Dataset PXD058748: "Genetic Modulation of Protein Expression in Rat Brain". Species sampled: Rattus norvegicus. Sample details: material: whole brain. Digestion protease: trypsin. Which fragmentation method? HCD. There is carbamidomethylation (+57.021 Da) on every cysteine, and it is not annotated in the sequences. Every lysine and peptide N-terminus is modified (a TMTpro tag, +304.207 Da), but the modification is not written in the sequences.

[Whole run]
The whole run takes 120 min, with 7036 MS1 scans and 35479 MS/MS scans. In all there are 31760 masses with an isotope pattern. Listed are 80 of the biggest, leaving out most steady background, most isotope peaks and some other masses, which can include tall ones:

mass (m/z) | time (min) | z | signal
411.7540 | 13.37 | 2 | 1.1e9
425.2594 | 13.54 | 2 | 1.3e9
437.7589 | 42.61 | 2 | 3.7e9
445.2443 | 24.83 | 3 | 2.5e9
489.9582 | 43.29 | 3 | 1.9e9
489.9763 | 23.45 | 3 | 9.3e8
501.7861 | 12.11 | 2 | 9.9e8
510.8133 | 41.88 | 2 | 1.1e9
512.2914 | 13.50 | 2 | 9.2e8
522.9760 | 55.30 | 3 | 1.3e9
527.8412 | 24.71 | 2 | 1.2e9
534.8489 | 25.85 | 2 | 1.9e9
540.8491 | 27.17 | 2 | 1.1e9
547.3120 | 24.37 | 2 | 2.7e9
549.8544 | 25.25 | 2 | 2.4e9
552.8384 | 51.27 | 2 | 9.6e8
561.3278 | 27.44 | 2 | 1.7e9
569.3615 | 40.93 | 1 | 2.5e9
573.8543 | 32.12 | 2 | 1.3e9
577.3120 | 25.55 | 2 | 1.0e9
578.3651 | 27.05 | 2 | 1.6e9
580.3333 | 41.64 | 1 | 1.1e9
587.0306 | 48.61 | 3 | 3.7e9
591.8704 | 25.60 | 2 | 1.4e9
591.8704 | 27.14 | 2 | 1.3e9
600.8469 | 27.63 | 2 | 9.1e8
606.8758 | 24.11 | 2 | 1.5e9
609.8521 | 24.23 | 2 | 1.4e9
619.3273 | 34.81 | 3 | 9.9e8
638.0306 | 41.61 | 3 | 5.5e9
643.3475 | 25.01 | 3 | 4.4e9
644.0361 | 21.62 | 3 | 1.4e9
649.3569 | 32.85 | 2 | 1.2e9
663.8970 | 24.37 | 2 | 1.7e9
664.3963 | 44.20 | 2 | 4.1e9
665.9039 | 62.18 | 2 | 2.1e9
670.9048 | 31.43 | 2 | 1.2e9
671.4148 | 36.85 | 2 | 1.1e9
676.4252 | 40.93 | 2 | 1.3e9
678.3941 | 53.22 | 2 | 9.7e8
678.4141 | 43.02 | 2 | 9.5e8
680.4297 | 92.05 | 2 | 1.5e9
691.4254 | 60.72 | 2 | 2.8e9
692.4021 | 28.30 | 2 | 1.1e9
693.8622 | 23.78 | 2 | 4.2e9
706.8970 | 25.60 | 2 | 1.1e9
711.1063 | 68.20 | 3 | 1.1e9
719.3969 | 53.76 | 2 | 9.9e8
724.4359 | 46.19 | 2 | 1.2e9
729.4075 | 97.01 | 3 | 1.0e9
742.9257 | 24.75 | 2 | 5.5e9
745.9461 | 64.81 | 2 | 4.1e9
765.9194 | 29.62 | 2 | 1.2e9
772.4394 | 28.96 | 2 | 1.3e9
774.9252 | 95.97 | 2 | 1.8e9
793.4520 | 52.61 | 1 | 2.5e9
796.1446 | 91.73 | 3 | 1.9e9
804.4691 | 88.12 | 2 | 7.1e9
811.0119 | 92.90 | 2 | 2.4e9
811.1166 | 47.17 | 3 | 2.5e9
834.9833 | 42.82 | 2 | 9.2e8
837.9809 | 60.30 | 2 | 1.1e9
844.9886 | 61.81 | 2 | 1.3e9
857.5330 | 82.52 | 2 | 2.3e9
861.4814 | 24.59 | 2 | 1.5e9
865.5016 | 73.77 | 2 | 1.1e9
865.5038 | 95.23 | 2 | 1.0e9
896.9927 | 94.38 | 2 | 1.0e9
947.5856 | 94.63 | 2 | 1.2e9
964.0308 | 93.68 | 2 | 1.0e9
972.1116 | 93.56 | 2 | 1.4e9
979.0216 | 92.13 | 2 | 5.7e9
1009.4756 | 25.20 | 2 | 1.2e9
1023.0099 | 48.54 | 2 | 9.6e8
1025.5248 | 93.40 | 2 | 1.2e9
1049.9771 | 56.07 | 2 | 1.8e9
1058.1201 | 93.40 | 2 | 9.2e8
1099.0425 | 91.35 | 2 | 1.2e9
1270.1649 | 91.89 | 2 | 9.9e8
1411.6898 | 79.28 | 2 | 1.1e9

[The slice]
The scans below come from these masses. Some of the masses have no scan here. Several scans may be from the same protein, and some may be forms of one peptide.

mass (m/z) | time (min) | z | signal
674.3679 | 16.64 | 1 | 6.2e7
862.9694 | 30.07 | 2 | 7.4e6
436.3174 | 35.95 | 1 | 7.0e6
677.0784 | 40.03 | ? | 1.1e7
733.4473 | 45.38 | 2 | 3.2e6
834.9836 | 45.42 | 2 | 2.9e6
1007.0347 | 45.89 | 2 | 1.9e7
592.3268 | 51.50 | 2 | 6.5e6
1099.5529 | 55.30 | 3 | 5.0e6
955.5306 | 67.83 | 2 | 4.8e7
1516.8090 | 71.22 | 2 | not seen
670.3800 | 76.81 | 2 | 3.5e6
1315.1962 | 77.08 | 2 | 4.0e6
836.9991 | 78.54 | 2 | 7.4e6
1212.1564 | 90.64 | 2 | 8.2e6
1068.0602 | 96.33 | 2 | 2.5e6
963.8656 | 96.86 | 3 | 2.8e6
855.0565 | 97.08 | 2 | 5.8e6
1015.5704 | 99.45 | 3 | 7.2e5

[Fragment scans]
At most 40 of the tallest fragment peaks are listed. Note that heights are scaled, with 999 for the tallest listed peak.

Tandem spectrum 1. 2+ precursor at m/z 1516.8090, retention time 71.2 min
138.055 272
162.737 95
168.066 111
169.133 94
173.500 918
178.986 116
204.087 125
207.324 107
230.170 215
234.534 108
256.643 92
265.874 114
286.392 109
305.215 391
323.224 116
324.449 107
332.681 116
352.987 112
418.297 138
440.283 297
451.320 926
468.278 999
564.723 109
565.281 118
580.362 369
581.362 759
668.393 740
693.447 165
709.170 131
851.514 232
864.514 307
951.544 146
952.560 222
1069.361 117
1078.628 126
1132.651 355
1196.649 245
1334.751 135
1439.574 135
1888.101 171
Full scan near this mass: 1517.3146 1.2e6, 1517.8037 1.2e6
Annotated peaks:
- 451.320: y1
- 580.362: y2
- 693.447: y3
- 851.514: y5
- 952.560: y6
- 1196.649: y8
- 468.278: b1
- 581.362: b2
- 668.393: b3
- 864.514: b5
- 951.544: b6
- 1132.651: y8-CH4SO
- 440.283: a1
- 305.215: intact tag
Call: YLSPVSAEGTQGGTIAPM[Oxidation]TGTIEK
Confidence: fairly high
From: Methylcrotonoyl-CoA carboxylase subunit alpha, mitochondrial (Mccc1, Q5I0C3)

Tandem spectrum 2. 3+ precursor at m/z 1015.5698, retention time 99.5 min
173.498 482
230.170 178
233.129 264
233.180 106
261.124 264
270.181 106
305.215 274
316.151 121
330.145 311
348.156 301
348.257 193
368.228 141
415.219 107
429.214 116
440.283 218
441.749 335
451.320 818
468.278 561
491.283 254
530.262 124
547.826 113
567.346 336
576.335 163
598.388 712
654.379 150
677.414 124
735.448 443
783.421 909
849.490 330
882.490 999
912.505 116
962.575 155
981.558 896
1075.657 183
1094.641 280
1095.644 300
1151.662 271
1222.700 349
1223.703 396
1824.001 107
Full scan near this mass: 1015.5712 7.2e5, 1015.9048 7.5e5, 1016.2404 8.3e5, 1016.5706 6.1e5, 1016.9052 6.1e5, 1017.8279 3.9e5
Annotated peaks:
- 451.320: y1
- 598.388: y2
- 735.448: y3
- 368.228: y3++
- 849.490: y4
- 962.575: y5
- 1075.657: y6
- 468.278: b1
- 567.346: b2
- 654.379: b3
- 783.421: b4
- 882.490: b5
- 981.558: b6
- 1094.641: b7
- 1151.662: b8
- 1222.700: b9
- 440.283: a1
- 233.129: PY-CO internal
- 261.124: PY internal
- 270.181: VIG internal
- 316.151: VSE internal
- 330.145: PYS-H2O internal
- 348.156: PYS internal
- 415.219: VSEV internal
- 305.215: intact tag
- 1095.644: b7 13C
- 1223.703: b9 13C
Call: YVSEVVIGAPYSVTAELLNHFK
Confidence: high
From: Ethanolamine-phosphate cytidylyltransferase (Pcyt2, O88637)

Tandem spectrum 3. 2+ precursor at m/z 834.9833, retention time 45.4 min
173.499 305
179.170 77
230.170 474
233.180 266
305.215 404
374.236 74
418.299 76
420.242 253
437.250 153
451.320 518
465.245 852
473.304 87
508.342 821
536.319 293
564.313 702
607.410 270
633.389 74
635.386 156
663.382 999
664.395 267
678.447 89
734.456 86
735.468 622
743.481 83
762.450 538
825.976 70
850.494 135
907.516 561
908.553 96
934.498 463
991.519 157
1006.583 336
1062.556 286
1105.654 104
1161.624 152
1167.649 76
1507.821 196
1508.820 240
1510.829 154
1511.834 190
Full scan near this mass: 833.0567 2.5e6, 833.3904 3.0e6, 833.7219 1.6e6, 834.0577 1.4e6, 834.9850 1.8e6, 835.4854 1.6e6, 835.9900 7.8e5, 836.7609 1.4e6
Annotated peaks:
- 451.320: y1
- 508.342: y2
- 607.410: y3
- 678.447: y4
- 735.468: y5
- 850.494: y6
- 907.516: y7
- 1006.583: y8
- 1105.654: y9
- 465.245: b1
- 564.313: b2
- 663.382: b3
- 762.450: b4
- 934.498: b6
- 991.519: b7
- 1062.556: b8
- 1161.624: b9
- 437.250: a1
- 536.319: a2
- 635.386: a3
- 734.456: a4
- 825.976: prec-H2O++
- 305.215: intact tag
Call: CVVVGDGAVGK
Confidence: high
From: Cell division control protein 42 homolog (Cdc42, Q8CFN2) (or a close relative)

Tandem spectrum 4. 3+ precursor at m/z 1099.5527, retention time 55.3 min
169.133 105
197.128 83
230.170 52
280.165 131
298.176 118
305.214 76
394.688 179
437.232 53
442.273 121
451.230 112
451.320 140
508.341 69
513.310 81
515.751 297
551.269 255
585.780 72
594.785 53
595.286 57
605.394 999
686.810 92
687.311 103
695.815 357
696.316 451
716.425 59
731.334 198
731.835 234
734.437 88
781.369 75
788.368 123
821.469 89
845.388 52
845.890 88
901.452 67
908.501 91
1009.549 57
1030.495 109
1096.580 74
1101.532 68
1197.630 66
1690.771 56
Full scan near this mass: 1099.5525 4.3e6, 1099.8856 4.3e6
Annotated peaks:
- 451.320: y1
- 508.341: y2
- 605.394: y3
- 734.437: y4
- 821.469: y5
- 908.501: y6
- 1009.549: y7
- 1096.580: y8
- 1197.630: y9
- 442.273: b1
- 513.310: b2
- 788.368: b4
- 394.688: b4++
- 901.452: b5
- 451.230: b5++
- 1030.495: b6
- 515.751: b6++
- 1101.532: b7
- 551.269: b7++
- 594.785: b8++
- 695.815: b10++
- 731.334: b11++
- 845.388: b13++
- 716.425: y4-H2O
- 585.780: b8-H2O++
- 686.810: b10-H2O++
- 169.133: PV-CO internal
- 197.128: PV internal
- 280.165: PVT-H2O internal
- 298.176: PVT internal
- 305.214: intact tag
- 595.286: b8++ 13C
- 687.311: b10-H2O++ 13C
- 696.316: b10++ 13C
- 731.835: b11++ 13C
- 845.890: b13++ 13C
Call: HACDLEASSDAVEPVTLTSTSSEPGK
Confidence: high
From: Lipopolysaccharide-responsive and beige-like anchor protein (Lrba, A0A0G2JYR4)

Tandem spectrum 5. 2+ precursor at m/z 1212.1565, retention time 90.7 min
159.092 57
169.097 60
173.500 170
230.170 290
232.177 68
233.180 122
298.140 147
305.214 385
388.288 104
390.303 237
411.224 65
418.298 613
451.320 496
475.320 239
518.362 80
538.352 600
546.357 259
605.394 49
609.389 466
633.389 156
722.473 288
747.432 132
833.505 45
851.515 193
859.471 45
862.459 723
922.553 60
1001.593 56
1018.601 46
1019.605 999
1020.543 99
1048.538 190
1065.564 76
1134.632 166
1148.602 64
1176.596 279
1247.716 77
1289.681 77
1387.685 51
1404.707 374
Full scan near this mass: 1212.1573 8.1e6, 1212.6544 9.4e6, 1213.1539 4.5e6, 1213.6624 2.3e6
Annotated peaks:
- 451.320: y1
- 538.352: y2
- 609.389: y3
- 722.473: y4
- 851.515: y5
- 922.553: y6
- 1019.605: y7
- 1134.632: y8
- 1247.716: y9
- 418.298: b1
- 475.320: b2
- 546.357: b3
- 633.389: b4
- 747.432: b5
- 862.459: b6
- 1048.538: b7
- 1176.596: b8
- 1289.681: b9
- 1404.707: b10
- 833.505: y5-H2O
- 1001.593: y7-H2O
- 1387.685: b10-NH3
- 390.303: a1
- 518.362: a3
- 605.394: a4
- 1020.543: a7
- 1148.602: a8
- 169.097: PA internal
- 298.140: PAE internal
- 411.224: PAEL internal
- 159.092: immonium W
- 305.214: intact tag
Call: LGASNDWQLDPAELASK
Confidence: high
From: Kynurenine--oxoglutarate transaminase 1 (Kyat1, Q08415)

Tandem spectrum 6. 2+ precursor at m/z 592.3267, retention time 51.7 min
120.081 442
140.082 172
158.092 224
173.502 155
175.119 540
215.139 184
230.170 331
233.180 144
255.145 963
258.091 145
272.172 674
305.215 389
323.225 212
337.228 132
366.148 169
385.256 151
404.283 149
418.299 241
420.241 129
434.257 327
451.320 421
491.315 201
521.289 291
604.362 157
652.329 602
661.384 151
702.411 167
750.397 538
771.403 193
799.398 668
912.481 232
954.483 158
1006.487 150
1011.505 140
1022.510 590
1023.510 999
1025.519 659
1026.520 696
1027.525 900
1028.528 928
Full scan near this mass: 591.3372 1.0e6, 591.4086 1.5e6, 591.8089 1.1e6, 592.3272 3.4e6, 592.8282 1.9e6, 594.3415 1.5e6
Annotated peaks:
- 175.119: y1
- 272.172: y2
- 385.256: y3
- 750.397: y6
- 434.257: b1
- 521.289: b2
- 652.329: b3
- 799.398: b4
- 912.481: b5
- 158.092: y1-NH3
- 255.145: y2-NH3
- 771.403: a4
- 366.148: SMF internal
- 120.081: immonium F
- 305.215: intact tag
Call: ESMFLPR
Confidence: high
From: Rap guanine nucleotide exchange factor 2 (Rapgef2, A0ABK0LJJ5)

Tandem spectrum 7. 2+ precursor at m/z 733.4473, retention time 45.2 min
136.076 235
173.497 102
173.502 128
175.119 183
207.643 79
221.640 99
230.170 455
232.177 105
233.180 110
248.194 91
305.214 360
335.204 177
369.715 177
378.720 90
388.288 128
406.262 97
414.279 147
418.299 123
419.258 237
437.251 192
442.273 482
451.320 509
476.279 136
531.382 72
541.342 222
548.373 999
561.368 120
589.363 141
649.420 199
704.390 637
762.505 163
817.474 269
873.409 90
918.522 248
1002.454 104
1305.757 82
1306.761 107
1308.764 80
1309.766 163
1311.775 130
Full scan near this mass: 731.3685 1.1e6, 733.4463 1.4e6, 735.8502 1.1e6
Annotated peaks:
- 451.320: y1
- 548.373: y2
- 649.420: y3
- 762.505: y4
- 419.258: b1
- 476.279: b2
- 589.363: b3
- 704.390: b4
- 817.474: b5
- 918.522: b6
- 561.368: a3
- 305.214: intact tag
Call: NGIDITPK
Confidence: high
From: Follistatin-like 5 (Fstl5, A0A096MK67)

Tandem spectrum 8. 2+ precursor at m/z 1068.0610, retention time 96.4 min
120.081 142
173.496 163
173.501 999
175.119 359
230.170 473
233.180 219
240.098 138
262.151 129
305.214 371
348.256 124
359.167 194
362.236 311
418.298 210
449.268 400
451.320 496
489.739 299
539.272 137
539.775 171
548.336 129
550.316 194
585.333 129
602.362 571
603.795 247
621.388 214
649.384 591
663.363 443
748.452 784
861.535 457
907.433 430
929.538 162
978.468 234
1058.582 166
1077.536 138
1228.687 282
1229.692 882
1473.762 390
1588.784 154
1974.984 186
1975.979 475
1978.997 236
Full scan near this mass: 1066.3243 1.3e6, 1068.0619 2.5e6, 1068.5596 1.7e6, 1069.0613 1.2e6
Annotated peaks:
- 175.119: y1
- 262.151: y2
- 602.362: y5
- 929.538: y8
- 1058.582: y9
- 1228.687: y11
- 362.236: b1
- 449.268: b2
- 548.336: b3
- 663.363: b4
- 907.433: b6
- 978.468: b7
- 1077.536: b8
- 359.167: y3-NH3
- 585.333: y5-NH3
- 305.214: intact tag
Call: GSVDEDAVEVVELLNSR
Confidence: high
From: tRNA wybutosine-synthesizing protein 3 homolog (Tyw3, D3ZHR8)

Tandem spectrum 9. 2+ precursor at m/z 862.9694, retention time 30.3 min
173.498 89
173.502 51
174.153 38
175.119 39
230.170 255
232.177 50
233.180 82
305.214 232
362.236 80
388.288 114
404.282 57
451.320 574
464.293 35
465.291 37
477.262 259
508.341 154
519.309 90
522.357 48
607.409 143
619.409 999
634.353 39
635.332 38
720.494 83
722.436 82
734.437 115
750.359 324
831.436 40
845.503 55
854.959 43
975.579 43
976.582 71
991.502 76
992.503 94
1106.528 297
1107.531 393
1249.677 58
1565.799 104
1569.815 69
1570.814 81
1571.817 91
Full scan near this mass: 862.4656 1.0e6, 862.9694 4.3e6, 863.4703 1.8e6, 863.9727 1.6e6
Annotated peaks:
- 451.320: y1
- 522.357: y2
- 619.409: y3
- 734.437: y4
- 975.579: y6
- 362.236: b1
- 477.262: b2
- 635.332: b4
- 750.359: b5
- 991.502: b7
- 1106.528: b8
- 305.214: intact tag
- 992.503: b7 13C
- 1107.531: b8 13C
Call: GDGTDLQDPAK
Confidence: high
From: Fibulin-1 (Fbln1, D3ZQ25)

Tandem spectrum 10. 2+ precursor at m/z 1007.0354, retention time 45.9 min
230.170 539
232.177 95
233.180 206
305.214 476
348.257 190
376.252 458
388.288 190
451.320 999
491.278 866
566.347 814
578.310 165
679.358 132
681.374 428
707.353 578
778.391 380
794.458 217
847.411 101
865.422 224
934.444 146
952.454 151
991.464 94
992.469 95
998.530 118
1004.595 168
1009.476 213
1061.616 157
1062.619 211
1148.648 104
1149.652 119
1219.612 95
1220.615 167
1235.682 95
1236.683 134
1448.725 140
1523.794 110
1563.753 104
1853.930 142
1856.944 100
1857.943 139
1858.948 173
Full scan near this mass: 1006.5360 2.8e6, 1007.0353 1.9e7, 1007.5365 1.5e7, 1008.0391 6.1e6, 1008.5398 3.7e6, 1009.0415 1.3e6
Annotated peaks:
- 451.320: y1
- 566.347: y2
- 681.374: y3
- 794.458: y4
- 1004.595: y6
- 1061.616: y7
- 1148.648: y8
- 1235.682: y9
- 376.252: b1
- 491.278: b2
- 578.310: b3
- 707.353: b4
- 778.391: b5
- 865.422: b6
- 952.454: b7
- 1009.476: b8
- 1219.612: b10
- 847.411: b6-H2O
- 934.444: b7-H2O
- 991.464: b8-H2O
- 348.257: a1
- 679.358: a4
- 998.530: prec-NH3++
- 305.214: intact tag
- 992.469: b8-H2O 13C
- 1149.652: y8 13C
- 1236.683: y9 13C
Call: ADSEASSGPLLDDK
Confidence: high
From: SLIT-ROBO Rho GTPase activating protein 3 (Srgap3, A0A8I6GHT9)

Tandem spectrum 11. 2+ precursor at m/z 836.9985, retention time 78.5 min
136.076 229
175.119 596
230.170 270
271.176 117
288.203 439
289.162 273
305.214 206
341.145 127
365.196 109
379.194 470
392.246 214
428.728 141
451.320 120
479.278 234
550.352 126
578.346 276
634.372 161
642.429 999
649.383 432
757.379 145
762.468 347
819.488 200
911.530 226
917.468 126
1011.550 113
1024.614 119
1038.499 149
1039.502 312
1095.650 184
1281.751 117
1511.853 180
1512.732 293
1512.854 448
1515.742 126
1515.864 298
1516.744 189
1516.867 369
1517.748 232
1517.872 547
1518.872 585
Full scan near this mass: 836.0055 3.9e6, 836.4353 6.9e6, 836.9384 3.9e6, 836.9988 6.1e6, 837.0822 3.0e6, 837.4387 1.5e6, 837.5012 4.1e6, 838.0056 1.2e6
Annotated peaks:
- 175.119: y1
- 288.203: y2
- 642.429: y5
- 911.530: y8
- 1024.614: y9
- 1095.650: y10
- 1281.751: y12
- 392.246: b1
- 479.278: b2
- 578.346: b3
- 649.383: b4
- 762.468: b5
- 819.488: b6
- 271.176: y2-NH3
- 550.352: a3
- 341.145: PDQ internal
- 305.214: intact tag
Call: SSVALGPDQILLR
Confidence: high
From: Phospholipid-transporting ATPase (Atp8a2, A0A8I5ZQP3)

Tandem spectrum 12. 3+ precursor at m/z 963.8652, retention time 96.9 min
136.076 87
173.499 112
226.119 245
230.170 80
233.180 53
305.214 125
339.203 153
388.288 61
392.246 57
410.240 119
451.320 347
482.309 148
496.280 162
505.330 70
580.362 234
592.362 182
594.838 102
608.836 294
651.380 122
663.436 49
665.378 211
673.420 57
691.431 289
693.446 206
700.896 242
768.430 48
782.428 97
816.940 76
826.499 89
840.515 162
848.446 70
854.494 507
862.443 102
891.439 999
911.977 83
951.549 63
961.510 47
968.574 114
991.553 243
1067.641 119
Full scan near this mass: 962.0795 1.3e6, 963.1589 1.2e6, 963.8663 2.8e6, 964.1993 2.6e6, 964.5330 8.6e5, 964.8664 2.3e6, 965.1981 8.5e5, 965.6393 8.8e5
Annotated peaks:
- 451.320: y1
- 580.362: y2
- 693.446: y3
- 840.515: y4
- 968.574: y5
- 1067.641: y6
- 392.246: b1
- 505.330: b2
- 592.362: b3
- 691.431: b4
- 854.494: b5
- 991.553: b6
- 496.280: b6++
- 608.836: b8++
- 665.378: b9++
- 700.896: b10++
- 782.428: b11++
- 862.443: b12++
- 911.977: b13++
- 961.510: b14++
- 951.549: y5-NH3
- 673.420: b4-H2O
- 663.436: a4
- 826.499: a5
- 226.119: PQ internal
- 339.203: PQL internal
- 410.240: PQLA internal
- 136.076: immonium Y
- 305.214: intact tag
Call: SLSVYHPQLAYCVVQFLEK
Confidence: high
From: Serine/threonine-protein phosphatase 2A 56 kDa regulatory subunit (Ppp2r5d, A0A8I6A6K6)

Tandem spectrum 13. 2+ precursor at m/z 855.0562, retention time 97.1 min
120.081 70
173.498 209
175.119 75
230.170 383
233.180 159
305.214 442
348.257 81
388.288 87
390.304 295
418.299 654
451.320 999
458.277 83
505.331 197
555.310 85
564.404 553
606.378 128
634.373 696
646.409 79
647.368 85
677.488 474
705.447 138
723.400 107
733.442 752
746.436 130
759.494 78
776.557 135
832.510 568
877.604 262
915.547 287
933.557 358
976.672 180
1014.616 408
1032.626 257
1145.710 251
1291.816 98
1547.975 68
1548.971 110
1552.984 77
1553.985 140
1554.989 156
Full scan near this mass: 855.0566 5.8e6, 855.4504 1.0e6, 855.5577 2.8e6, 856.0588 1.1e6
Annotated peaks:
- 451.320: y1
- 564.404: y2
- 677.488: y3
- 776.557: y4
- 877.604: y5
- 976.672: y6
- 1291.816: y9
- 646.409: y9++
- 418.299: b1
- 505.331: b2
- 634.373: b3
- 733.442: b4
- 832.510: b5
- 933.557: b6
- 1032.626: b7
- 1145.710: b8
- 915.547: b6-H2O
- 1014.616: b7-H2O
- 390.304: a1
- 606.378: a3
- 705.447: a4
- 305.214: intact tag
Call: LSEVVTVILK
Confidence: high
From: Tubulin-specific chaperone D (Tbcd, A0A8I5ZJB6)

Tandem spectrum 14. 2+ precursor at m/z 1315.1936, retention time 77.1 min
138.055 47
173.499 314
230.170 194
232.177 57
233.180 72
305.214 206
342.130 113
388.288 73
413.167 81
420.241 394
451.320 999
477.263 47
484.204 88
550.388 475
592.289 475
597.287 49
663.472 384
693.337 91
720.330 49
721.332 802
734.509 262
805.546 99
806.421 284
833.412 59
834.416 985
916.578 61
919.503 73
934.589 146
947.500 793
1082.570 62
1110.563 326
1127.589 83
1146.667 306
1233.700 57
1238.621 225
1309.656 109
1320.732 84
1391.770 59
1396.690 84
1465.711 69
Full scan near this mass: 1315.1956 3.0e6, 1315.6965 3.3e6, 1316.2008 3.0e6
Annotated peaks:
- 451.320: y1
- 550.388: y2
- 663.472: y3
- 734.509: y4
- 805.546: y5
- 934.589: y6
- 1146.667: y8
- 1233.700: y9
- 1320.732: y10
- 1391.770: y11
- 420.241: b1
- 477.263: b2
- 592.289: b3
- 721.332: b4
- 834.416: b5
- 947.500: b6
- 1110.563: b7
- 1238.621: b8
- 1309.656: b9
- 1396.690: b10
- 916.578: y6-H2O
- 1465.711: b11-H2O
- 693.337: a4
- 806.421: a5
- 919.503: a6
- 1082.570: a7
- 342.130: PDE internal
- 413.167: PDEA internal
- 484.204: PDEAA internal
- 597.287: PDEAAL internal
- 305.214: intact tag
Call: DGDEIIYQASSPDEAALVK
Confidence: high
From: Phospholipid-transporting ATPase (Atp8a2, A0A8I5ZQP3)

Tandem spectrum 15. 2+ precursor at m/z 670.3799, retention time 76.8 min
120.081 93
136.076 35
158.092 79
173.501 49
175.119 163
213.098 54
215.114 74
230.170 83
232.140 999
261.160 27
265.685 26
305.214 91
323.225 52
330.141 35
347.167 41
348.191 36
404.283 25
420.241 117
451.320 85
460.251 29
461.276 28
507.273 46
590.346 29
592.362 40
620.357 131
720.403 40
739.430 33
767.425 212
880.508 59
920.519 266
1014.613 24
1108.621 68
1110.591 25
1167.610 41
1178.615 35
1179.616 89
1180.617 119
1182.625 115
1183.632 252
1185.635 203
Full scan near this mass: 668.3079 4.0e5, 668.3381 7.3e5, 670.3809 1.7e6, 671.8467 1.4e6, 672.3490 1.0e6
Annotated peaks:
- 175.119: y1
- 232.140: y2
- 347.167: y3
- 460.251: y4
- 720.403: y6
- 920.519: y8
- 420.241: b1
- 507.273: b2
- 620.357: b3
- 767.425: b4
- 880.508: b5
- 1108.621: b7
- 158.092: y1-NH3
- 215.114: y2-NH3
- 330.141: y3-NH3
- 592.362: a3
- 739.430: a4
- 261.160: LF internal
- 348.191: SLF internal
- 461.276: SLFI internal
- 120.081: immonium F
- 305.214: intact tag
Call: DSLFILDGR
Confidence: high
From: Follistatin-like 5 (Fstl5, A0A096MK67)

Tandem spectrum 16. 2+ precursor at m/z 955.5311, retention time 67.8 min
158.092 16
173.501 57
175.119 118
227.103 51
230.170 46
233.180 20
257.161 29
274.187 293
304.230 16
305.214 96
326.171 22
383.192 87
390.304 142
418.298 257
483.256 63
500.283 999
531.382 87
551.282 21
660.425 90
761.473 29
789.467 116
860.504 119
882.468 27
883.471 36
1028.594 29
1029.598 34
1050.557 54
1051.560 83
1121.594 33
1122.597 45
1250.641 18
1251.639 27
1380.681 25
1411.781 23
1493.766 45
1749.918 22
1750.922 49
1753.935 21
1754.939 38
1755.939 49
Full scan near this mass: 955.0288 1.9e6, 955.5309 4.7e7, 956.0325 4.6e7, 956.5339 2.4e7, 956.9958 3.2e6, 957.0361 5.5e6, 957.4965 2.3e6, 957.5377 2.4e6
Annotated peaks:
- 175.119: y1
- 274.187: y2
- 500.283: y4
- 882.468: y8
- 1050.557: y10
- 1121.594: y11
- 1250.641: y12
- 418.298: b1
- 531.382: b2
- 660.425: b3
- 789.467: b4
- 860.504: b5
- 1028.594: b7
- 158.092: y1-NH3
- 257.161: y2-NH3
- 483.256: y4-NH3
- 390.304: a1
- 761.473: a4
- 227.103: PE internal
- 326.171: IDP internal
- 383.192: PGID internal
- 551.282: PAPGID internal
- 305.214: intact tag
- 1029.598: b7 13C
- 1122.597: y11 13C
- 1251.639: y12 13C
Call: IIEEAPAPGIDPEVR
Confidence: high
From: Methylcrotonoyl-CoA carboxylase subunit alpha, mitochondrial (Mccc1, Q5I0C3)

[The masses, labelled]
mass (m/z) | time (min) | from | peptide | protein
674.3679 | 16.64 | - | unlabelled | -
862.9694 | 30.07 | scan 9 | GDGTDLQDPAK | Fbln1
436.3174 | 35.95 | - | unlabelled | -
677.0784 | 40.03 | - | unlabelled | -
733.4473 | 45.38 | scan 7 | NGIDITPK | Fstl5
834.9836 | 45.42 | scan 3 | CVVVGDGAVGK | Cdc42 (or a close relative)
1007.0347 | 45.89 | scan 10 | ADSEASSGPLLDDK | Srgap3
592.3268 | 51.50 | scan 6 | ESMFLPR | Rapgef2
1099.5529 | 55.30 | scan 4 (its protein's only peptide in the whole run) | HACDLEASSDAVEPVTLTSTSSEPGK | Lrba (rests on one peptide)
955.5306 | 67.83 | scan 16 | IIEEAPAPGIDPEVR | Mccc1
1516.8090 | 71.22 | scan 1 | YLSPVSAEGTQGGTIAPM[Oxidation]TGTIEK | Mccc1
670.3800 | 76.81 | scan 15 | DSLFILDGR | Fstl5
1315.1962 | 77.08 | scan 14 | DGDEIIYQASSPDEAALVK | Atp8a2
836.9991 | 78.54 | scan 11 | SSVALGPDQILLR | Atp8a2
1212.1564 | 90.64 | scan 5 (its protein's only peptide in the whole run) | LGASNDWQLDPAELASK | Kyat1 (rests on one peptide)
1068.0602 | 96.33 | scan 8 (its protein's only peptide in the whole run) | GSVDEDAVEVVELLNSR | Tyw3 (rests on one peptide)
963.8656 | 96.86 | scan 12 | SLSVYHPQLAYCVVQFLEK | Ppp2r5d
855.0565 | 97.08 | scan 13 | LSEVVTVILK | Tbcd
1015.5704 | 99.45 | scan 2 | YVSEVVIGAPYSVTAELLNHFK | Pcyt2

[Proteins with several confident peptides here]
- Scans 1 and 16: 2 peptides of Methylcrotonoyl-CoA carboxylase subunit alpha, mitochondrial (Mccc1, Q5I0C3). These scans cover residues 281-295 and 632-655 of its 715 residues.
- Scans 7 and 15: 2 peptides of Follistatin-like 5 (Fstl5, A0A096MK67). These scans cover residues 377-384 and 816-824 of its 847 residues.
- Scans 11 and 14: 2 peptides of Phospholipid-transporting ATPase (Atp8a2, A0A8I5ZQP3). These scans cover residues 260-272 and 515-533 of its 1188 residues.